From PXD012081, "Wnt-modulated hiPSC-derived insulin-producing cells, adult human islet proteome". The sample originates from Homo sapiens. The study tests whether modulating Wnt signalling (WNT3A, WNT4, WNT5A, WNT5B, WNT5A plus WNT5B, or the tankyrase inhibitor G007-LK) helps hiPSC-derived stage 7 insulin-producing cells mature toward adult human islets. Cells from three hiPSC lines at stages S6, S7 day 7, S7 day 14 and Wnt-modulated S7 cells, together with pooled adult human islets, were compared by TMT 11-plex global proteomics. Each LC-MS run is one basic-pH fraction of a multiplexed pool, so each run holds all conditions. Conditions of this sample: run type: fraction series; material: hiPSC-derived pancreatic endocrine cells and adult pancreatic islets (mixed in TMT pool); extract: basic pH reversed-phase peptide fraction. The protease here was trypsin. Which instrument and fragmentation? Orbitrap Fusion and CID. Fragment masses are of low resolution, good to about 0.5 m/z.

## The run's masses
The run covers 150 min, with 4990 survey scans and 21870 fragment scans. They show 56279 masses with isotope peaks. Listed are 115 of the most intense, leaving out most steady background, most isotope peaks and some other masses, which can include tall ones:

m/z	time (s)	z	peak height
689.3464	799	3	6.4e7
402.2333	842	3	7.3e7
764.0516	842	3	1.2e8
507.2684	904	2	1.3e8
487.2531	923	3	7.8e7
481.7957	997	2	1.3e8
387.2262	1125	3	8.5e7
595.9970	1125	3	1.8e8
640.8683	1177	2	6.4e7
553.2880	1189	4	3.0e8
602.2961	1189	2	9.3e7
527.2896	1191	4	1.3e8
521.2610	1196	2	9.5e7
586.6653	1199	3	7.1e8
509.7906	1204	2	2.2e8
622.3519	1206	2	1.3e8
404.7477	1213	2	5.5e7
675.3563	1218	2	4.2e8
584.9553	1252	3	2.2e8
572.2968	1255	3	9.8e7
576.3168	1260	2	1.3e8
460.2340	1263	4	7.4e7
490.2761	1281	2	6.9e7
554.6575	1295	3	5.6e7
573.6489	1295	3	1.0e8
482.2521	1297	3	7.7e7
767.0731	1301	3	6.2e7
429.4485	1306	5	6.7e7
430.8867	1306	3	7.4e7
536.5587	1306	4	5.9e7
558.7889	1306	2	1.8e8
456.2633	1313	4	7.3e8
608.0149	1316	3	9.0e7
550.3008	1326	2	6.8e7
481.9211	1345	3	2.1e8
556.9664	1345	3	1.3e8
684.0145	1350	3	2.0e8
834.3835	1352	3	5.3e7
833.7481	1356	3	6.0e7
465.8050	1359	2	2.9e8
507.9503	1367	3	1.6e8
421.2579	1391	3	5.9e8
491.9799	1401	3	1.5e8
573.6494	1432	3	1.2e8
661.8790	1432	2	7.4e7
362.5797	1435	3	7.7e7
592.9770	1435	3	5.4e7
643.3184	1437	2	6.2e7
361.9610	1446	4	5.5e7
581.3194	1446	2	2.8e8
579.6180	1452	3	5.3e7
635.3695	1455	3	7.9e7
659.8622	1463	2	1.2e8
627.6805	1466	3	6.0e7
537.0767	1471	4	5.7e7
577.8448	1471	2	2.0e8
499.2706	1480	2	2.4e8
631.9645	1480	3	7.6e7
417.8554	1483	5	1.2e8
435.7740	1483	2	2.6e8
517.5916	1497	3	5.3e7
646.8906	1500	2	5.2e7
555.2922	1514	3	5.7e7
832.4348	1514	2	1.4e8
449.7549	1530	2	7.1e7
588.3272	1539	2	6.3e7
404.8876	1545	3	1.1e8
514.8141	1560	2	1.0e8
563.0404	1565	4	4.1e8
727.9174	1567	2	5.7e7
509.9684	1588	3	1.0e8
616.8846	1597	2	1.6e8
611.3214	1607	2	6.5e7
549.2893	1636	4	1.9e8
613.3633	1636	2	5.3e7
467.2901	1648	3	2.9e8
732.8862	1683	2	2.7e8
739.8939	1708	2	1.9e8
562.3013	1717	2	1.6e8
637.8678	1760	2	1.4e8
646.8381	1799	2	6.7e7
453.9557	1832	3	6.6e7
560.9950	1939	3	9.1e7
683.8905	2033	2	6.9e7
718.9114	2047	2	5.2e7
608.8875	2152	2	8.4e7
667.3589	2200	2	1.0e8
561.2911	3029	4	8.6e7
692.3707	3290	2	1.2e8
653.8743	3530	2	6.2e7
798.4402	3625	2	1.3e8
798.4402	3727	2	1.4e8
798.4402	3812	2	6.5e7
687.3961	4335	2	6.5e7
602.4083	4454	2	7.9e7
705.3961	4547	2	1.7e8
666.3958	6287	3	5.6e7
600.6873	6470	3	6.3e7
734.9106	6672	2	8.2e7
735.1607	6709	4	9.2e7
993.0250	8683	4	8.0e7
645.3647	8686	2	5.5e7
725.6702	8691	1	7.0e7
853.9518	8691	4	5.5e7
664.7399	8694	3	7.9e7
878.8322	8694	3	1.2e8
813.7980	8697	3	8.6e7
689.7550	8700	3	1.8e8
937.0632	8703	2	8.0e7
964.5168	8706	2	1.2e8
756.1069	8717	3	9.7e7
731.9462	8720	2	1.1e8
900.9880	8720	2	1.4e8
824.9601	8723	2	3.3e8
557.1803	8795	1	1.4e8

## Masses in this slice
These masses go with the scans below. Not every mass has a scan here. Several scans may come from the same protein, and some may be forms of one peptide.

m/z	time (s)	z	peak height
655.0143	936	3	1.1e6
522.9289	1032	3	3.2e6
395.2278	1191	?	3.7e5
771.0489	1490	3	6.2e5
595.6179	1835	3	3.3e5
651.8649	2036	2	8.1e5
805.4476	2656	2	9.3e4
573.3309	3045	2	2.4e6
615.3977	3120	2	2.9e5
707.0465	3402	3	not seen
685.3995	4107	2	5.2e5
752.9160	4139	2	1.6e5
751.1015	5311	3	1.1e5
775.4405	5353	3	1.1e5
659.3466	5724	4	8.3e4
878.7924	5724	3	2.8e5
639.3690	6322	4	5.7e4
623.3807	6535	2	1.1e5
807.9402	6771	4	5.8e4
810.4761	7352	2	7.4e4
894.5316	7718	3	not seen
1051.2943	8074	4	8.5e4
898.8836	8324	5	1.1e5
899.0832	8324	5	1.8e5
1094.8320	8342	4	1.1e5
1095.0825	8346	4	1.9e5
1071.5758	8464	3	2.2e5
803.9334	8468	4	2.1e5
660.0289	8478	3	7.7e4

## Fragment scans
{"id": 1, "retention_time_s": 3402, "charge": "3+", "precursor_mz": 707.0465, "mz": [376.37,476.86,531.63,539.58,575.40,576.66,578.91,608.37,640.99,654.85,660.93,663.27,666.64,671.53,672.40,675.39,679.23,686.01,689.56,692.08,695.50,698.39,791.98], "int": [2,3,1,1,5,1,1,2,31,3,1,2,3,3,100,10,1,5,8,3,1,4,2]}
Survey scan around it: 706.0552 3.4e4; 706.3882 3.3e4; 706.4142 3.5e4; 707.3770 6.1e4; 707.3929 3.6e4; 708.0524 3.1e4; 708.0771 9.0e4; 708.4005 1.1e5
Peptide matches: not identified

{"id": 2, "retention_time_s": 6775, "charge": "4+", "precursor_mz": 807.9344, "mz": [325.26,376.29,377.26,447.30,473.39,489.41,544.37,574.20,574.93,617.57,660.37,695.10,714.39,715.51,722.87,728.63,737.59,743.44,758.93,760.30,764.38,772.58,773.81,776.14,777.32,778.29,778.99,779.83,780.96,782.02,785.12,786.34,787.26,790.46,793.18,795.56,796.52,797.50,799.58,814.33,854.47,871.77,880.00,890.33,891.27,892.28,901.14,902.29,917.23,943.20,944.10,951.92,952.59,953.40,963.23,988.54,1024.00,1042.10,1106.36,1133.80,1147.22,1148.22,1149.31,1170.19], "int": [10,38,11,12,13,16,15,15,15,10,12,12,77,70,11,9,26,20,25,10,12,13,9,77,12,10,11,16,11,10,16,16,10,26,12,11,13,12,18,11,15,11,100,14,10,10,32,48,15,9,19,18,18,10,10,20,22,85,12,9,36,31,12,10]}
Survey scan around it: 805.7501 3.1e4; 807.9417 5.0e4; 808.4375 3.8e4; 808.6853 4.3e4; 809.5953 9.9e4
Peptide matches:
- (+229.16)-NPSTNFQEPVQPLTQQQVAQM(+15.99)QLK(+229.16), probability 0.99
Fragment ions: y(1) = 376.29, y(1) isotope = 377.26, y(2) = 489.41, y(3) = 617.57, b(5) = 743.44, y(4) = 764.38, b(12)-H2O²⁺ = 776.14, b(12)²⁺ = 785.12, b(6) = 890.33, y(17)²⁺ = 1106.36, b(18)²⁺ = 1133.80, y(18)²⁺ = 1170.19

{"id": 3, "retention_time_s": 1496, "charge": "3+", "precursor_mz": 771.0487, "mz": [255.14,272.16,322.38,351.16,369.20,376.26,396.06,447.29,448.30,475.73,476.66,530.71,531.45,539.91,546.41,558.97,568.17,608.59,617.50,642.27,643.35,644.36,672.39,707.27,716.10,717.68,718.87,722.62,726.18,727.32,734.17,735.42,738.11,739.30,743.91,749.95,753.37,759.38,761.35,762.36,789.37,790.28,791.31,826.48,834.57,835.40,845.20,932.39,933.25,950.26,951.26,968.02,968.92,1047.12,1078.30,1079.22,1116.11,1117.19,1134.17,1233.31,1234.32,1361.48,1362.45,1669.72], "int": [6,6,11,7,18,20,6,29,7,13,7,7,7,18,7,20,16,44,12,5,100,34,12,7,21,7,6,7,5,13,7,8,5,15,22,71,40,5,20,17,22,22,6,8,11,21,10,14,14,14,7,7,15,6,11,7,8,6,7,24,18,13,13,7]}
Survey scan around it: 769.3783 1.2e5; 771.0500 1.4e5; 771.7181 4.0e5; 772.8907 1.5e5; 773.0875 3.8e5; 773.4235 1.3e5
Peptide matches:
- (+229.16)-TEQQESDSVQC(+57.02)M(+15.99)PVAK(+229.16), probability 0.99
Fragment ions: y(4)²⁺ = 322.38, y(1) = 376.26, y(2) = 447.29, y(2) isotope = 448.30, y(6)²⁺ = 475.73, y(7)²⁺ = 539.91, y(3) = 546.41, b(8)-H2O²⁺ = 558.97, b(8)²⁺ = 568.17, b(9)-H2O²⁺ = 608.59, b(9)²⁺ = 617.50, y(4) = 643.35, y(4) isotope = 644.36, b(10)-H2O²⁺ = 672.39, b(4) = 716.10, b(11)²⁺ = 761.35, y(12)-H2O²⁺ = 789.37, y(5) = 790.28, y(5) isotope = 791.31, b(12)²⁺ = 834.57, b(5) = 845.20, b(6) or y(6)-H2O = 932.39, b(14)²⁺ or y(6)-NH3 = 933.25, y(6) = 950.26, y(6) isotope = 951.26, b(15)²⁺ = 968.92, y(7) = 1078.30, y(7) isotope = 1079.22, b(9) = 1233.31, b(9) isotope = 1234.32, b(10) = 1361.48, b(10) isotope = 1362.45

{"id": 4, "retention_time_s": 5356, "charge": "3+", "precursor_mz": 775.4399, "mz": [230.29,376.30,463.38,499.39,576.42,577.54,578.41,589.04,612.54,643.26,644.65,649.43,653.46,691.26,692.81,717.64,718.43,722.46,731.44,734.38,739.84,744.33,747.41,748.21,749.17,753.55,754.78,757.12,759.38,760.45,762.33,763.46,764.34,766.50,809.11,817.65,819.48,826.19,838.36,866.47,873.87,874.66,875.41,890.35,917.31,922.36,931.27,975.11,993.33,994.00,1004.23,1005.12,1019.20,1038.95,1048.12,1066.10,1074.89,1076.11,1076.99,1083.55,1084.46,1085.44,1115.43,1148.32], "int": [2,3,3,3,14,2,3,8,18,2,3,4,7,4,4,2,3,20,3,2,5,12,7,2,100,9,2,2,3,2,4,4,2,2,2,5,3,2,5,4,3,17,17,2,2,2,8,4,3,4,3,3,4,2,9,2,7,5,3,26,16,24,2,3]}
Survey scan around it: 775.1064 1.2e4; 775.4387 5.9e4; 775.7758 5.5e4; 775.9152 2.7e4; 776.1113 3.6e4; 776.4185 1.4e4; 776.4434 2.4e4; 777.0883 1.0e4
Peptide matches:
- (+229.16)-SFNALQEEK(+229.16)QDLSK(+229.16), probability 0.99
Fragment ions: y(1) = 376.30, y(2) = 463.38, y(3) = 576.42, y(3) isotope = 577.54, b(3) = 578.41, y(6)²⁺ = 589.04, b(4) = 649.43, y(7)²⁺ = 653.46, b(5)-H2O or b(9)-H2O²⁺ = 744.33, b(9)²⁺ = 753.55, b(5) = 762.33, b(10)²⁺ = 817.65, y(5) = 819.48, b(11)²⁺ = 875.41, y(12)²⁺ = 931.27, b(13)²⁺ = 975.11

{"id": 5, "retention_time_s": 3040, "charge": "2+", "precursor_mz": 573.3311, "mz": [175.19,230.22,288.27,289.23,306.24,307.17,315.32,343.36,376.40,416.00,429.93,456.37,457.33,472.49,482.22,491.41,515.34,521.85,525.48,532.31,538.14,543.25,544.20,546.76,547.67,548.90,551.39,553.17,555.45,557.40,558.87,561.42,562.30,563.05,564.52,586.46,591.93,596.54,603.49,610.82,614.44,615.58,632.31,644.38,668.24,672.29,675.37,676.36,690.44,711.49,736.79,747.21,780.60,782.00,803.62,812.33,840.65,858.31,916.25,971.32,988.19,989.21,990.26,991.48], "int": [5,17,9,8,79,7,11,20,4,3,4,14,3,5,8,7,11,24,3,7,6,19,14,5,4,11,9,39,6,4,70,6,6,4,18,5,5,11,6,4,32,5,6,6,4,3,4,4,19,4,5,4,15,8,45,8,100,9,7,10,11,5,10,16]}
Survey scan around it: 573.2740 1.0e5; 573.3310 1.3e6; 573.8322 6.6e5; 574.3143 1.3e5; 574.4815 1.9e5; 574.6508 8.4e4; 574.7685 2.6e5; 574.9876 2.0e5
Peptide matches:
- (+229.16)-IISAPEMR, probability 0.99
Fragment ions: y(1) = 175.19, y(2)-H2O = 288.27, y(2) = 306.24, a(1) = 315.32, b(1) = 343.36, b(2) = 456.37, b(2) isotope = 457.33, y(4)-NH3 or a(3) = 515.34, b(3)-H2O = 525.48, y(4) = 532.31, precursor-H2O²⁺ = 564.52, b(4)-H2O = 596.54, y(5) = 603.49, b(4) = 614.44, b(4) isotope = 615.58, y(6)-H2O = 672.29, y(6) = 690.44, b(5) = 711.49, y(7) = 803.62, b(6) = 840.65

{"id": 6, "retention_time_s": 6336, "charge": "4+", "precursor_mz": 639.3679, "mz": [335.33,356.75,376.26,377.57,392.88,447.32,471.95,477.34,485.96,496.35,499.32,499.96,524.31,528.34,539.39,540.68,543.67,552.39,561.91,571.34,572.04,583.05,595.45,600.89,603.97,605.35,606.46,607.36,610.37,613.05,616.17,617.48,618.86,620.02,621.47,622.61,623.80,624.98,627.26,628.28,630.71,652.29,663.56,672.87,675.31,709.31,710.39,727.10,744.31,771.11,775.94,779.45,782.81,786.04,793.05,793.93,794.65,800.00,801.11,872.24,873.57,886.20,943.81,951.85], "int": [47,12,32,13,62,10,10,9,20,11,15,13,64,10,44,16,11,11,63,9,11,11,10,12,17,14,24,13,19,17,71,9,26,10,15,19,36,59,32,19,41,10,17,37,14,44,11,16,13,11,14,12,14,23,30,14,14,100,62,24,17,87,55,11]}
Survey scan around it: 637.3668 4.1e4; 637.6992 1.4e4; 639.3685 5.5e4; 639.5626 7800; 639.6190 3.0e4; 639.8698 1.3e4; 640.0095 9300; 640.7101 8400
Peptide matches:
- (+229.16)-ARPDDGELK(+229.16)ELYGLYK(+229.16), probability 0.99
Fragment ions: b(4)²⁺ = 335.33, y(1) = 376.26, b(5)²⁺ = 392.88, y(2) = 539.39, b(11)³⁺ = 561.91, b(12)³⁺ = 616.17, y(3) = 652.29, b(14)³⁺ = 672.87, y(4) = 709.31, y(4) isotope = 710.39, y(9)²⁺ = 793.05, y(11)²⁺ = 886.20, y(12)²⁺ = 943.81

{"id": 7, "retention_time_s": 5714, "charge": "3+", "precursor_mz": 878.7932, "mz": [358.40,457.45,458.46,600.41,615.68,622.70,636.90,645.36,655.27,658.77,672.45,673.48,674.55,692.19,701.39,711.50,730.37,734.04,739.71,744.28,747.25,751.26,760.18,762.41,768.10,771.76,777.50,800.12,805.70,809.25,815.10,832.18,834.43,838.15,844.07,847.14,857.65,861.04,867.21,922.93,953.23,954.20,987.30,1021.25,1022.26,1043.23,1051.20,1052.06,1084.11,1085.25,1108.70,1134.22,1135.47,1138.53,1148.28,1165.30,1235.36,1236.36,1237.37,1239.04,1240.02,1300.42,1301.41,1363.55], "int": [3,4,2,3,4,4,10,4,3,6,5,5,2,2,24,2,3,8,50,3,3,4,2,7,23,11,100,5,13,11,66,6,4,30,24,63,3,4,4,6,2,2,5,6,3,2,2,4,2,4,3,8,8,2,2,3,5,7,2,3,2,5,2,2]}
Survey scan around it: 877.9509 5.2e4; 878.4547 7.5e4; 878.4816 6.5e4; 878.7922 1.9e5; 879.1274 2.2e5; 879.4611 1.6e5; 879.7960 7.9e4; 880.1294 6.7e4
Peptide matches:
- (+229.16)-IQEFC(+57.02)NLHQSK(+229.16)EENLISS, probability 0.90
Fragment ions: b(13)³⁺ = 701.39, b(14)³⁺ = 739.71, b(4) = 747.25, b(15)³⁺ = 777.50, b(16)³⁺ = 815.10, b(6) = 1021.25, b(6) isotope = 1022.26, b(7) = 1134.22, y(8) = 1148.28, y(9) = 1235.36, y(10) = 1363.55

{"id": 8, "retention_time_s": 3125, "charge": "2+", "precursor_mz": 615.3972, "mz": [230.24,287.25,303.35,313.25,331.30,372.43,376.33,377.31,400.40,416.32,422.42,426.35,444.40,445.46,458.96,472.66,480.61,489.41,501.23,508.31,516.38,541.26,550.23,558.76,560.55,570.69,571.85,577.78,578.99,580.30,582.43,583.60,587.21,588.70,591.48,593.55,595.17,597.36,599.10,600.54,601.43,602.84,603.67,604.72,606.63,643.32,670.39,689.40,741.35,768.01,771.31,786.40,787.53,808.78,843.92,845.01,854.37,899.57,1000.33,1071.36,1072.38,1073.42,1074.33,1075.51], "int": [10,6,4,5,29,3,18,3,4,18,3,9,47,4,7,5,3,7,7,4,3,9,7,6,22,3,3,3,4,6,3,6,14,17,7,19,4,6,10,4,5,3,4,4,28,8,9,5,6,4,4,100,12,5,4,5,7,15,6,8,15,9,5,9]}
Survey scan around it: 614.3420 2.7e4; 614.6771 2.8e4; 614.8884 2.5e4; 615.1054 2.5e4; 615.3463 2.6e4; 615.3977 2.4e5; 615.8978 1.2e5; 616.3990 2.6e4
Peptide matches:
- (+229.16)-TIPEAIK(+229.16), probability 0.99
Fragment ions: a(1) = 303.35, b(1) = 331.30, y(1) = 376.33, y(1) isotope = 377.31, a(2) = 416.32, b(2)-H2O = 426.35, b(2) = 444.40, b(2) isotope = 445.46, y(2) = 489.41, b(3) = 541.26, y(3) = 560.55, precursor-H2O²⁺ = 606.63, b(4) = 670.39, y(4) = 689.40, b(5) = 741.35, y(5) = 786.40, y(5) isotope = 787.53, y(6) = 899.57

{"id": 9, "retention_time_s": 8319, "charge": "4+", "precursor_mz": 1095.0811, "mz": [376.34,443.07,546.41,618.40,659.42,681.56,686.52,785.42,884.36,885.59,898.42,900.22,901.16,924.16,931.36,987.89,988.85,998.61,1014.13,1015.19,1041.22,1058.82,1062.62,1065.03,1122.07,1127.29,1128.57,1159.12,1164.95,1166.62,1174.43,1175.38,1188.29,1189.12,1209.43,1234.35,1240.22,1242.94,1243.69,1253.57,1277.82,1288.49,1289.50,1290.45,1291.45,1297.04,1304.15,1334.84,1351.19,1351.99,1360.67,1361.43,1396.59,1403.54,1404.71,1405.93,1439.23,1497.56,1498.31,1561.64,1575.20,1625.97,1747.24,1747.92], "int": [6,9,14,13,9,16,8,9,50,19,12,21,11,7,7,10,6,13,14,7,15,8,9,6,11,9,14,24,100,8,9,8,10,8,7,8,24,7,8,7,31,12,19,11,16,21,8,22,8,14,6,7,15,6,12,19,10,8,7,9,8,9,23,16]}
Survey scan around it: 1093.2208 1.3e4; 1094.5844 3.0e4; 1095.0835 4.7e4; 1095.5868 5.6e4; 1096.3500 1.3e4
Peptide matches:
- (+229.16)-RK(+229.16)PPVPLDWAEVQSQ(+0.98)GEETNASDQQNEPQLGLK(+229.16), probability 0.35
- (+229.16)-RK(+229.16)PPVPLDWAEVQ(+0.98)SQGEETNASDQQNEPQLGLK(+229.16), probability 0.30
- (+229.16)-RK(+229.16)PPVPLDWAEVQSQGEETNASDQQN(+0.98)EPQLGLK(+229.16), probability 0.10
- (+229.16)-RK(+229.16)PPVPLDWAEVQSQGEETN(+0.98)ASDQQNEPQLGLK(+229.16), probability 0.05
The site of the modification is ambiguous.
Fragment ions for the first candidate: y(1) = 376.34, y(3) = 546.41, y(4) = 659.42, b(8)²⁺ = 681.56, y(6) = 884.36, b(12)²⁺ = 924.16, b(13)²⁺ = 987.89, b(29)³⁺ = 1240.22, b(18)²⁺ = 1253.57, b(30)³⁺ = 1277.82, b(31)³⁺ = 1297.04, b(19)²⁺ = 1304.15, b(32)³⁺ = 1334.84, b(20)²⁺ = 1361.43, b(21)²⁺ = 1396.59, b(23)²⁺ = 1497.56, b(24)²⁺ = 1561.64, b(25)²⁺ = 1625.97, b(27)²⁺ = 1747.24, b(11) = 1747.92

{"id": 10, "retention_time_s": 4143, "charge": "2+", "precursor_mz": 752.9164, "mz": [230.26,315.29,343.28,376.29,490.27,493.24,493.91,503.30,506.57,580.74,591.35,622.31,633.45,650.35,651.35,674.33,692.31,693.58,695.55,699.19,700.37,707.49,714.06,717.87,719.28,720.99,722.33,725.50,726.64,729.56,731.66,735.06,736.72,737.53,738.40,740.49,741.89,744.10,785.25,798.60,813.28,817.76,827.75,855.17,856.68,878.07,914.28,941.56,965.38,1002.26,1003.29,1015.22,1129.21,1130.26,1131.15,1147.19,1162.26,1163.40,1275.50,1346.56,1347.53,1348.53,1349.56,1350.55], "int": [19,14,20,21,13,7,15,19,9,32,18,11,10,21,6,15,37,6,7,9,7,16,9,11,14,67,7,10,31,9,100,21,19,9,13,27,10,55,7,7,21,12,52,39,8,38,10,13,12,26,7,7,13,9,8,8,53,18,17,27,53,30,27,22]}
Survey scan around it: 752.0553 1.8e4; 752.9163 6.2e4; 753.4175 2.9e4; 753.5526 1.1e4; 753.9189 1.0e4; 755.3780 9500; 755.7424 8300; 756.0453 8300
Peptide matches:
- (+229.16)-IC(+57.02)FYTTNK(+229.16), probability 0.99
Fragment ions: a(1) = 315.29, b(1) = 343.28, y(1) = 376.29, y(2) = 490.27, b(2) = 503.30, y(3) = 591.35, a(3) = 622.31, b(3) = 650.35, b(3) isotope = 651.35, y(4)-H2O = 674.33, y(4) = 692.31, precursor-H2O²⁺ = 744.10, a(4) = 785.25, b(4) = 813.28, y(5) = 855.17, b(5) = 914.28, y(6) = 1002.26, y(6) isotope = 1003.29, b(6) = 1015.22, y(7) = 1162.26, y(7) isotope = 1163.40

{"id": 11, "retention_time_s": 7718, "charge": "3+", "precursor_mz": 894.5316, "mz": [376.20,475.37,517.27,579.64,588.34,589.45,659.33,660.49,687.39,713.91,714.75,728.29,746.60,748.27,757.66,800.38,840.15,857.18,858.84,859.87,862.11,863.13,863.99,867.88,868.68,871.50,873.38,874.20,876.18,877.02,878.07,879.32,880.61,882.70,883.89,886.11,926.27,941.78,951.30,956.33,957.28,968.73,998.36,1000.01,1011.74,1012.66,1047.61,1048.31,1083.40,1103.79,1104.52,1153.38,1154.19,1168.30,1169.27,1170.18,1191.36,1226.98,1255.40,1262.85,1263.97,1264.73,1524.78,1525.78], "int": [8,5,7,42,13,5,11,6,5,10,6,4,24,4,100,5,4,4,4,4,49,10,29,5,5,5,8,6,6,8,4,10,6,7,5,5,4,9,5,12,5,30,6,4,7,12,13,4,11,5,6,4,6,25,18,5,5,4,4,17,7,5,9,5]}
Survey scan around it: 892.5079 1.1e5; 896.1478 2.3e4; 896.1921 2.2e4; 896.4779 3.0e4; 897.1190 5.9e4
Peptide matches:
- (+229.16)-ASEAASPLPDSPGDK(+229.16)LVIVK(+229.16), probability 0.99
Fragment ions: y(1) = 376.20, y(2) = 475.37, b(3) = 517.27, y(6)²⁺ = 579.64, y(3) or b(4) = 588.34, b(5) = 659.33, b(5) isotope = 660.49, y(4) = 687.39, y(9)²⁺ = 713.91, b(6)-H2O = 728.29, y(10)²⁺ = 757.66, y(12)²⁺ = 863.99, b(15)²⁺ = 941.78, b(8) = 956.33, b(8) isotope = 957.28, y(14)²⁺ = 968.73, y(16)²⁺ or b(17)²⁺ = 1047.61, y(17)²⁺ = 1083.40, y(19)²⁺ = 1191.36, b(11) = 1255.40, b(14) = 1524.78, b(14) isotope = 1525.78

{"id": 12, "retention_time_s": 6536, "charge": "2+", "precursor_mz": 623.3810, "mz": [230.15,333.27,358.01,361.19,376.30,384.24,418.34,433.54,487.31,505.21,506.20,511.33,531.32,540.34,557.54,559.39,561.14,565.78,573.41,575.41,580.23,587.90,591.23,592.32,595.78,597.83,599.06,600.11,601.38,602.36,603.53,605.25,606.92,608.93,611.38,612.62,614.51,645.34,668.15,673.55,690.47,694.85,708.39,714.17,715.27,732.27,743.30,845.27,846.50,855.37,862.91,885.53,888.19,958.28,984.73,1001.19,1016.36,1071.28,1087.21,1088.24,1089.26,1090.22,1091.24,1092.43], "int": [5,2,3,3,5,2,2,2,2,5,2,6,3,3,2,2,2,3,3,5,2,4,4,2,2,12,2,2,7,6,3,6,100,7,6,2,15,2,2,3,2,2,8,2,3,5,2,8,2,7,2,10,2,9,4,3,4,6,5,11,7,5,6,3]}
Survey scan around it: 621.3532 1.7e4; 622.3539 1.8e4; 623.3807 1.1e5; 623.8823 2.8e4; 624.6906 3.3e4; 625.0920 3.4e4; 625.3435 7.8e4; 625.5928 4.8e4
Peptide matches:
- (+229.16)-MGINSILLR, probability 0.99
Fragment ions: b(1) = 361.19, b(3) = 531.32, y(5) = 601.38, precursor-H2O²⁺ = 614.51, b(4) = 645.34, b(5)-H2O = 714.17, b(5) = 732.27, b(6) = 845.27, y(8) = 885.53, b(7) = 958.28

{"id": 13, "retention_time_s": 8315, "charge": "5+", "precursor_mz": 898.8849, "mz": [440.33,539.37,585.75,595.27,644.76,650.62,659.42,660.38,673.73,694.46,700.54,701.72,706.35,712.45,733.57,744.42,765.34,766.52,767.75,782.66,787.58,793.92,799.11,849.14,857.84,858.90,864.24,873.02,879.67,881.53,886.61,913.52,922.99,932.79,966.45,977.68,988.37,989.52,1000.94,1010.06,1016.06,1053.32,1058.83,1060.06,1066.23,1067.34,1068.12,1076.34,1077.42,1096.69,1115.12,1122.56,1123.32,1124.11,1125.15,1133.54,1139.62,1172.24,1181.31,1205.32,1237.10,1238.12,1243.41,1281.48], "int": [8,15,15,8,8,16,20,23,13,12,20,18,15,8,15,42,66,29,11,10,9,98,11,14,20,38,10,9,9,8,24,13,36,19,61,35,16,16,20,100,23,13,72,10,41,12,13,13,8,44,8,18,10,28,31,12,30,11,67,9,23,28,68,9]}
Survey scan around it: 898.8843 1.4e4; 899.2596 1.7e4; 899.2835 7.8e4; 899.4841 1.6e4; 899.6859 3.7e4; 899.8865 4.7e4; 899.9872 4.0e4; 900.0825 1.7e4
Peptide matches:
- (+229.16)-FAM(+15.99)VAPDVQIEDGK(+229.16)GTILISSEEGETEANNHK(+229.16)K(+229.16), probability 0.99
Fragment ions: b(3) = 595.27, b(4) = 694.46, y(8)²⁺ = 700.54, y(2) = 733.57, b(5) = 765.34, b(5) isotope = 766.52, b(7) or y(21)³⁺ = 977.68, y(23)³⁺ or b(16)-H2O²⁺ = 1058.83, y(15)²⁺ = 1066.23, y(24)³⁺ = 1096.69, b(17)-H2O²⁺ = 1115.12, y(16)²⁺ = 1122.56, b(17)²⁺ = 1124.11

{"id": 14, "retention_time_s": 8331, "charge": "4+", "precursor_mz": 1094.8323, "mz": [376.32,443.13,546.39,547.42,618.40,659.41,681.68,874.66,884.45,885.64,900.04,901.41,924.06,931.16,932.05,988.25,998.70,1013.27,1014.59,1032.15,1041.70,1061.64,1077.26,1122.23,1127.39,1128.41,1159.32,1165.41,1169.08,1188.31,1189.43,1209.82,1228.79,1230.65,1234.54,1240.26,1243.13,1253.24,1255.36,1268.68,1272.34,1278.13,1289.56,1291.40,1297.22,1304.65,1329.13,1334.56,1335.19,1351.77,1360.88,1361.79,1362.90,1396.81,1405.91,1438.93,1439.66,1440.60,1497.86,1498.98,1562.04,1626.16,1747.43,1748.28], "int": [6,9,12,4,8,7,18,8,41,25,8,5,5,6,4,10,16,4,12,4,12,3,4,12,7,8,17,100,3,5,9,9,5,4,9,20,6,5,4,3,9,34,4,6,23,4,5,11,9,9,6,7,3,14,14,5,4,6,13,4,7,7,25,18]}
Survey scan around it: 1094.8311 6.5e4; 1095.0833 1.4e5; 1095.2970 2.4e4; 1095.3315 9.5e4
Peptide matches:
- (+229.16)-RK(+229.16)PPVPLDWAEVQSQGEETNASDQQNEPQLGLK(+229.16), probability 0.99
Fragment ions: y(1) = 376.32, y(6)²⁺ = 443.13, y(3) = 546.39, y(3) isotope = 547.42, y(4) = 659.41, b(8)²⁺ = 681.68, b(11)²⁺ = 874.66, y(6) = 884.45, y(6) isotope = 885.64, b(12)²⁺ = 924.06, b(13)²⁺ = 988.25, b(23)³⁺ = 998.70, b(26)³⁺ = 1122.23, b(27)³⁺ = 1165.41, b(7)-H2O = 1228.79, b(29)³⁺ = 1240.26, b(18)²⁺ = 1253.24, b(30)³⁺ = 1278.13, b(32)³⁺ = 1334.56, b(20)-H2O²⁺ = 1351.77, b(20)²⁺ = 1360.88, b(8) = 1361.79, b(8) isotope = 1362.90, b(22)²⁺ = 1439.66

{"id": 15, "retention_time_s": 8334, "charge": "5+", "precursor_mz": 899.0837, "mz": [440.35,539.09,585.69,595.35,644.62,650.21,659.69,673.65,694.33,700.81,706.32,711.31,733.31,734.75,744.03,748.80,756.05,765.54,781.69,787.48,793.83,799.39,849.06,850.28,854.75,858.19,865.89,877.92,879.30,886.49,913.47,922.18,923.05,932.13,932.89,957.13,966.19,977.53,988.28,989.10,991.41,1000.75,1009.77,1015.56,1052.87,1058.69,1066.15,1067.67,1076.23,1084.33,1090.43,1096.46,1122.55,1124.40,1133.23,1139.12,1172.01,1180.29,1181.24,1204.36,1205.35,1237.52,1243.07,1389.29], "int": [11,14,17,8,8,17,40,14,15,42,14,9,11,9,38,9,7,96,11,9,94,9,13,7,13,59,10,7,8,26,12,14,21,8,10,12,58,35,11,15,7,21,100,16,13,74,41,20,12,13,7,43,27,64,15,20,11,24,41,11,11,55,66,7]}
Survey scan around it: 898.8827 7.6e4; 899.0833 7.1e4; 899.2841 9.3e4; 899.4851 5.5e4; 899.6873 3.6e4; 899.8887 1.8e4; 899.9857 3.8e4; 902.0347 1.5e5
Peptide matches:
- (+229.16)-FAM(+15.99)VAPDVQIEDGK(+229.16)GTILISSEEGETEANNHK(+229.16)K(+229.16) selected as M+1, probability 0.55
- (+229.16)-FAM(+15.99)VAPDVQ(+0.98)IEDGK(+229.16)GTILISSEEGETEANNHK(+229.16)K(+229.16), probability 0.20
- (+229.16)-FAM(+15.99)VAPDVQIEDGK(+229.16)GTILISSEEGETEANN(+0.98)HK(+229.16)K(+229.16), probability 0.05
Fragment ions for the first candidate: b(3) = 595.35, b(4) = 694.33, y(2) = 733.31, y(9)-H2O²⁺ = 756.05, b(5) = 765.54, y(11)²⁺ = 858.19, y(13)²⁺ = 966.19, b(7) = 977.53, y(14)²⁺ or y(22)-H2O³⁺ = 1009.77, y(15)²⁺ = 1066.15, b(16)²⁺ = 1067.67, y(24)-H2O³⁺ = 1090.43, y(24)³⁺ = 1096.46, y(16)²⁺ = 1122.55, b(17)²⁺ = 1124.40, y(25)³⁺ = 1139.12, b(19)²⁺ = 1237.52, y(28)³⁺ = 1243.07

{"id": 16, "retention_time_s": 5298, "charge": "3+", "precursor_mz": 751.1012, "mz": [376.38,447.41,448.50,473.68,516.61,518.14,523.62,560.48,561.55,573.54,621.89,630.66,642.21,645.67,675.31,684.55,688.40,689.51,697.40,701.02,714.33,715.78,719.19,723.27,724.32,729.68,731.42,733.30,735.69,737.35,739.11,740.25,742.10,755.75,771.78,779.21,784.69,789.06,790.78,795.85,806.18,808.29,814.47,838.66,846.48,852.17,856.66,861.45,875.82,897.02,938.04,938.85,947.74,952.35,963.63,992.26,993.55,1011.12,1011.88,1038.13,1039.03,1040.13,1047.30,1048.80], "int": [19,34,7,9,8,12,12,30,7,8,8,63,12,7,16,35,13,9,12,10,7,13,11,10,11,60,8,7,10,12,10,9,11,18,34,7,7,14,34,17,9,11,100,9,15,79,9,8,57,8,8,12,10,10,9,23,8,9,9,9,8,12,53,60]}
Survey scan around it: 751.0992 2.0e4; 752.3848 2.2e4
Peptide matches:
- (+229.16)-TQAFEADNLK(+229.16)GLEK(+229.16), probability 0.99
Fragment ions: y(1) = 376.38, y(6)²⁺ = 573.54, y(7)²⁺ = 630.66, y(4) = 675.31, y(9)-H2O²⁺ = 714.33, y(9)²⁺ = 723.27, b(10)²⁺ = 789.06, b(5) = 806.18, y(11)²⁺ = 861.45, y(12)²⁺ = 897.02, b(7) = 992.26

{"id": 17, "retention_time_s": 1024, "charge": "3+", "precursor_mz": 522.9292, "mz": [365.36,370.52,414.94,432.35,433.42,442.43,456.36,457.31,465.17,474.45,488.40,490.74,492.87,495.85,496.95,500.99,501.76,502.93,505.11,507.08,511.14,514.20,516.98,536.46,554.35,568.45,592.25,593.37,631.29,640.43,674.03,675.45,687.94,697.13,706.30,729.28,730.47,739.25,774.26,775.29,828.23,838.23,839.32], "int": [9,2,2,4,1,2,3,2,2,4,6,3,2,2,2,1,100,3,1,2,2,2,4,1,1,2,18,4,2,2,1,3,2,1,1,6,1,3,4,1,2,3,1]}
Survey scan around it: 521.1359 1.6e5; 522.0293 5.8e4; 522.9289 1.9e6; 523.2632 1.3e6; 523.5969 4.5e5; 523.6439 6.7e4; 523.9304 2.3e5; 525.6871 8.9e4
Peptide matches:
- (+229.16)-YQAM(+15.99)VHC(+57.02)GSIR, probability 0.99
Fragment ions: y(6)²⁺ = 365.36, b(7)²⁺ = 568.45, y(5) or b(3) = 592.25, y(6) = 729.28, y(6) isotope = 730.47, b(4) = 739.25, b(5) = 838.23, b(5) isotope = 839.32

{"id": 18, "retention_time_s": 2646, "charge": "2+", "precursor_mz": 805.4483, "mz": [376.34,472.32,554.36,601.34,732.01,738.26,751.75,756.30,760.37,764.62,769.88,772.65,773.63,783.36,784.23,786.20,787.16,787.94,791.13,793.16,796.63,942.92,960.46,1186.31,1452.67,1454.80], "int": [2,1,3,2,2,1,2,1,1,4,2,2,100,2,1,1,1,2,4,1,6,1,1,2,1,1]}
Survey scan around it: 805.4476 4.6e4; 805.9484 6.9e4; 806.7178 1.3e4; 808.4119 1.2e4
Peptide matches:
- (+229.16)-LEEANSM(+15.99)LTK(+229.16), probability 0.90
Fragment ions: y(1) = 376.34, precursor-H2O²⁺ = 796.63

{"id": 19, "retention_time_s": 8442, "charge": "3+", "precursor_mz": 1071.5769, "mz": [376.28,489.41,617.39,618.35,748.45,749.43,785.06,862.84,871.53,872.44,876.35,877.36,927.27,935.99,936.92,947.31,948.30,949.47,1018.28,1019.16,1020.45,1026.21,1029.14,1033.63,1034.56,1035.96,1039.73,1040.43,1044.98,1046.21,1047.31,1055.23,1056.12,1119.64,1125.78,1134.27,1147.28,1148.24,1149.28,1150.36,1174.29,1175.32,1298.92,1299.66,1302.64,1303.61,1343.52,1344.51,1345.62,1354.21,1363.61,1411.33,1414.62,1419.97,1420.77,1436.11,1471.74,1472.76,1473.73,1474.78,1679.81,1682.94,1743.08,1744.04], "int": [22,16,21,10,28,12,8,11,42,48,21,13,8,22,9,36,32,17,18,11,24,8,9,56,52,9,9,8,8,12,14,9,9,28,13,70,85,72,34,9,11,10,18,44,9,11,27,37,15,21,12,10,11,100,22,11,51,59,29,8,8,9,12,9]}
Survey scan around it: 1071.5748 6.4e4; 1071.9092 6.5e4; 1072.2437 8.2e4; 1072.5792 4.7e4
Relative to scan 2, this peptide measures about 16.00 Da lighter. The peaks in common include that scan's b(12)²⁺, y(1), y(2) and y(3). Moved by the same mass: that scan's y(4) to 748.45.
Peptide matches:
- (+229.16)-NPSTNFQEPVQPLTQQQVAQMQLK(+229.16), probability 0.99
Fragment ions: y(1) = 376.28, y(2) = 489.41, y(3) = 617.39, y(3) isotope = 618.35, y(4) = 748.45, y(4) isotope = 749.43, b(12)²⁺ = 785.06, y(13)²⁺ = 871.53, b(6)-H2O = 872.44, y(5) = 876.35, y(5) isotope = 877.36, y(14)²⁺ = 935.99, b(16)²⁺ = 1020.45, y(16)²⁺ = 1033.63, b(21)²⁺ = 1298.92, y(9) = 1302.64, y(21)²⁺ or b(10) = 1343.52, b(11) = 1471.74

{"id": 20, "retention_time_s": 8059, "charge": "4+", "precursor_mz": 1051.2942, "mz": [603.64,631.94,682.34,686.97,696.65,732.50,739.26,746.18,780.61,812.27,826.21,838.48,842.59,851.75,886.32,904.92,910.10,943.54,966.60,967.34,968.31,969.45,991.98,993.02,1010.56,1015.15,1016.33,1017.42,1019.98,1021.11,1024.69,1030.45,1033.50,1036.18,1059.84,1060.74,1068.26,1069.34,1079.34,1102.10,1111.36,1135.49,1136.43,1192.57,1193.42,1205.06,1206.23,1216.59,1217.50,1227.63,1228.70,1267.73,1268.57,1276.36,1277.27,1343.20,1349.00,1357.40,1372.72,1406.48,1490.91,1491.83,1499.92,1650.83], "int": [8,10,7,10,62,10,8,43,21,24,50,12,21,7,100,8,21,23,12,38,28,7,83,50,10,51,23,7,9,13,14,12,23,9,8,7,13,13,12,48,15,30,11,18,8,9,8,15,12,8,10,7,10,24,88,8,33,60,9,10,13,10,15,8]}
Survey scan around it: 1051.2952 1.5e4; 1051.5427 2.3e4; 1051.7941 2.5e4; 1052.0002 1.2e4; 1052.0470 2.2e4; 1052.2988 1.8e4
Peptide matches:
- (+229.16)-AFQYVETHGEVC(+57.02)PANWTPDSPTIK(+229.16)PSPAASK(+229.16)E, probability 0.99
Fragment ions: b(8)²⁺ = 603.64, b(9)²⁺ = 631.94, y(9)²⁺ = 686.97, b(10)²⁺ = 696.65, b(4) = 739.26, b(11)²⁺ = 746.18, b(12)²⁺ = 826.21, b(5) = 838.48, y(12)²⁺ = 842.59, y(20)³⁺ = 851.75, y(13)²⁺ = 886.32, y(21)³⁺ = 904.92, b(14)²⁺ = 910.10, y(14)²⁺ = 943.54, b(6) or b(15)²⁺ = 967.34, y(15)²⁺ = 991.98, b(16)²⁺ = 1059.84, y(26)³⁺ = 1079.34, y(17)²⁺ = 1135.49, y(18)²⁺ = 1192.57, b(19)²⁺ = 1216.59, y(20)-H2O²⁺ = 1267.73, y(9) = 1372.72, y(22)²⁺ = 1406.48, b(12) = 1650.83

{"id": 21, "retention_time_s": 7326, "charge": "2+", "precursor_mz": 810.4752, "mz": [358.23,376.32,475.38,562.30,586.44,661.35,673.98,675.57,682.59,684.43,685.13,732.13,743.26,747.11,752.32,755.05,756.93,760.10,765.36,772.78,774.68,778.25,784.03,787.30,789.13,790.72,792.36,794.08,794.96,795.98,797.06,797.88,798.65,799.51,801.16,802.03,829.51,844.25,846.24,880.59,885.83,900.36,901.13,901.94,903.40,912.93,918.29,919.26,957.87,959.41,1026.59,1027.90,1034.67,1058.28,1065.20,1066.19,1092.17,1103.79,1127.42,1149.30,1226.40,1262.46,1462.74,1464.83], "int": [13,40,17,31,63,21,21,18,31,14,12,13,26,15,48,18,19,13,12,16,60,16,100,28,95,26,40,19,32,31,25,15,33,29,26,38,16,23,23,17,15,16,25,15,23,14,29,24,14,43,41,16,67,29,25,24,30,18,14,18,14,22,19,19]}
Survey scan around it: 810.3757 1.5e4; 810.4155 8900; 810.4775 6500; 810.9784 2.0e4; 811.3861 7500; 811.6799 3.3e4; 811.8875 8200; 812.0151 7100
Peptide matches:
- (+229.16)-QLDMELVSVK(+229.16), probability 0.99
Fragment ions: b(1) = 358.23, y(1) = 376.32, y(2) = 475.38, y(3) = 562.30, b(3) = 586.44, y(4) = 661.35, y(5) = 774.68, b(5)-NH3 = 829.51, y(6) = 903.40, b(6) = 959.41, y(7) = 1034.67

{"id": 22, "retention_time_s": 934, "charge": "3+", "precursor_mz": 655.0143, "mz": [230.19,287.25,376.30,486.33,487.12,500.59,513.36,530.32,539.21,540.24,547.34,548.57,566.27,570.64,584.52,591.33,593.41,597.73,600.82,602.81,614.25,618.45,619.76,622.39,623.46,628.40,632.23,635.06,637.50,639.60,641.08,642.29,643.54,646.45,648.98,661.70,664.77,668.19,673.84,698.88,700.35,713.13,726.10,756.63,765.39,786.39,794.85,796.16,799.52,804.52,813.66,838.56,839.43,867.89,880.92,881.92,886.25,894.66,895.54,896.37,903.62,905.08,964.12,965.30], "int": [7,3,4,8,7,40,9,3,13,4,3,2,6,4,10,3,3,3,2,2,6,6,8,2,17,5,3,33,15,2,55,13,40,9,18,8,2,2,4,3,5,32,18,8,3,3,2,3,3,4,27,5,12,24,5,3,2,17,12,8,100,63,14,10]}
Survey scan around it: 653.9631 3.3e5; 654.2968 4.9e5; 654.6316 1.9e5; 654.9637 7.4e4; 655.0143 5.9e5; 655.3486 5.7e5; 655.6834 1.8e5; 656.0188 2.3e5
Peptide matches:
- (+229.16)-GPEEK(+229.16)PAQESNYR, probability 0.99
Fragment ions: b(1) = 287.25, b(5)²⁺ = 500.59, b(3) = 513.36, y(4) = 539.21, y(4) isotope = 540.24, b(7)²⁺ = 584.52, y(5) = 668.19, b(9)²⁺ = 713.13, y(10)²⁺ = 726.10, b(11)²⁺ = 813.66

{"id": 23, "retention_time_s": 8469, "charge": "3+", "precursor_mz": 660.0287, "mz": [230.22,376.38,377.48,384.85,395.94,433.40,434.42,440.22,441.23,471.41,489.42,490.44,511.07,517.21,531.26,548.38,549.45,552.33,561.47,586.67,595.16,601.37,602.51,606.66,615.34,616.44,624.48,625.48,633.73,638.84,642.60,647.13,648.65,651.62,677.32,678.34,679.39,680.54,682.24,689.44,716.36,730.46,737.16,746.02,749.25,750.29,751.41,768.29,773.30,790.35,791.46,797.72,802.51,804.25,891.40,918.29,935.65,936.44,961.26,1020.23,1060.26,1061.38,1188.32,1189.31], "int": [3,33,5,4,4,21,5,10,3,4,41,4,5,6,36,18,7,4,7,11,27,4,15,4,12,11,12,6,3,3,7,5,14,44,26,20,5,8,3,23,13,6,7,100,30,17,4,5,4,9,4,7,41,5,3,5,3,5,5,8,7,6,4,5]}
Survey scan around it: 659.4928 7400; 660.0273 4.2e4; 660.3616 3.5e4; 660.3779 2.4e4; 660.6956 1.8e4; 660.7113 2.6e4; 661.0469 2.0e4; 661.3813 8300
Peptide matches:
- (+229.16)-FAMVAPDVQIEDGK(+229.16), probability 0.99
Fragment ions: y(1) = 376.38, y(1) isotope = 377.48, y(2) = 433.40, y(2) isotope = 434.42, b(8)²⁺ or y(3)-NH3 = 531.26, y(3) = 548.38, y(3) isotope = 549.45, b(9)²⁺ = 595.16, y(9)²⁺ = 615.34, b(10)²⁺ = 651.62, y(4) = 677.32, b(11)²⁺ = 716.36, b(5) = 749.25, b(5) isotope = 750.29, y(5) = 790.35, y(5) isotope = 791.46

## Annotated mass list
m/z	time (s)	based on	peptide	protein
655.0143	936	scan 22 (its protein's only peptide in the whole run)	(+229.16)-GPEEK(+229.16)PAQESNYR	SLC20A2 (rests on one peptide)
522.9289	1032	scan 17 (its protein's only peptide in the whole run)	(+229.16)-YQAM(+15.99)VHC(+57.02)GSIR	GTPBP1 (rests on one peptide)
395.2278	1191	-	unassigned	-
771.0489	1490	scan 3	(+229.16)-TEQQESDSVQC(+57.02)M(+15.99)PVAK(+229.16)	NACC1
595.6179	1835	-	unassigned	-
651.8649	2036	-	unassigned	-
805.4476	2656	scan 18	(+229.16)-LEEANSM(+15.99)LTK(+229.16)	ROCK1
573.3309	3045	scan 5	(+229.16)-IISAPEMR	IGFBP5
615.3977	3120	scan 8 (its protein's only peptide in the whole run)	(+229.16)-TIPEAIK(+229.16)	LRCH2 (rests on one peptide)
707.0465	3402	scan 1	unassigned	-
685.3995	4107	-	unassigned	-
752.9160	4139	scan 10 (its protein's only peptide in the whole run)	(+229.16)-IC(+57.02)FYTTNK(+229.16)	SPG11 (rests on one peptide)
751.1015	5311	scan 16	(+229.16)-TQAFEADNLK(+229.16)GLEK(+229.16)	ROCK1
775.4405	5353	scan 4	(+229.16)-SFNALQEEK(+229.16)QDLSK(+229.16)	GOLGB1
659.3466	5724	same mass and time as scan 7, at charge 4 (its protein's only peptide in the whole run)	(+229.16)-IQEFC(+57.02)NLHQSK(+229.16)EENLISS	NUBP1 (rests on one peptide)
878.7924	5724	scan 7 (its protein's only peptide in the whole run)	(+229.16)-IQEFC(+57.02)NLHQSK(+229.16)EENLISS	NUBP1 (rests on one peptide)
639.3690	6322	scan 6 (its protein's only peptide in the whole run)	(+229.16)-ARPDDGELK(+229.16)ELYGLYK(+229.16)	ACBD7 (rests on one peptide)
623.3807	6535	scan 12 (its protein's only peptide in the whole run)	(+229.16)-MGINSILLR	TMEM35A (rests on one peptide)
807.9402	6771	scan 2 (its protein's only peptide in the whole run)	(+229.16)-NPSTNFQEPVQPLTQQQVAQM(+15.99)QLK(+229.16)	SRM (rests on one peptide)
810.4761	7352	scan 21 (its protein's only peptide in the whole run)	(+229.16)-QLDMELVSVK(+229.16)	RCOR1 (rests on one peptide)
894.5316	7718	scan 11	(+229.16)-ASEAASPLPDSPGDK(+229.16)LVIVK(+229.16)	TNS3
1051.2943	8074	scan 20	(+229.16)-AFQYVETHGEVC(+57.02)PANWTPDSPTIK(+229.16)PSPAASK(+229.16)E	PRDX3
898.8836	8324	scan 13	(+229.16)-FAM(+15.99)VAPDVQIEDGK(+229.16)GTILISSEEGETEANNHK(+229.16)K(+229.16)	UBA2
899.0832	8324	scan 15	(+229.16)-FAM(+15.99)VAPDVQIEDGK(+229.16)GTILISSEEGETEANNHK(+229.16)K(+229.16) selected as M+1 (uncertain)	UBA2, if the peptide is right
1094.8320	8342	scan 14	(+229.16)-RK(+229.16)PPVPLDWAEVQSQGEETNASDQQNEPQLGLK(+229.16)	UBA2
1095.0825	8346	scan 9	(+229.16)-RK(+229.16)PPVPLDWAEVQSQ(+0.98)GEETNASDQQNEPQLGLK(+229.16) (only a guess)	UBA2, if the peptide is right
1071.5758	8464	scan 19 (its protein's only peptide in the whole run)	(+229.16)-NPSTNFQEPVQPLTQQQVAQMQLK(+229.16)	SRM (rests on one peptide)
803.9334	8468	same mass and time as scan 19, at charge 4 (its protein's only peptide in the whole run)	(+229.16)-NPSTNFQEPVQPLTQQQVAQMQLK(+229.16)	SRM (rests on one peptide)
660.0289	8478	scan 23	(+229.16)-FAMVAPDVQIEDGK(+229.16)	UBA2

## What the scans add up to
- Scans 13, 14 and 23: 3 peptides of SUMO-activating enzyme subunit 2 (UBA2, Q9UBT2). These scans cover residues 276-308 and 473-505 of its 640 residues. Scans 9 and 15 may belong here too.
- Scans 16 and 18: 2 peptides of Rho-associated protein kinase 1 (ROCK1, Q13464). These scans cover residues 792-805 and 941-950 of its 1354 residues.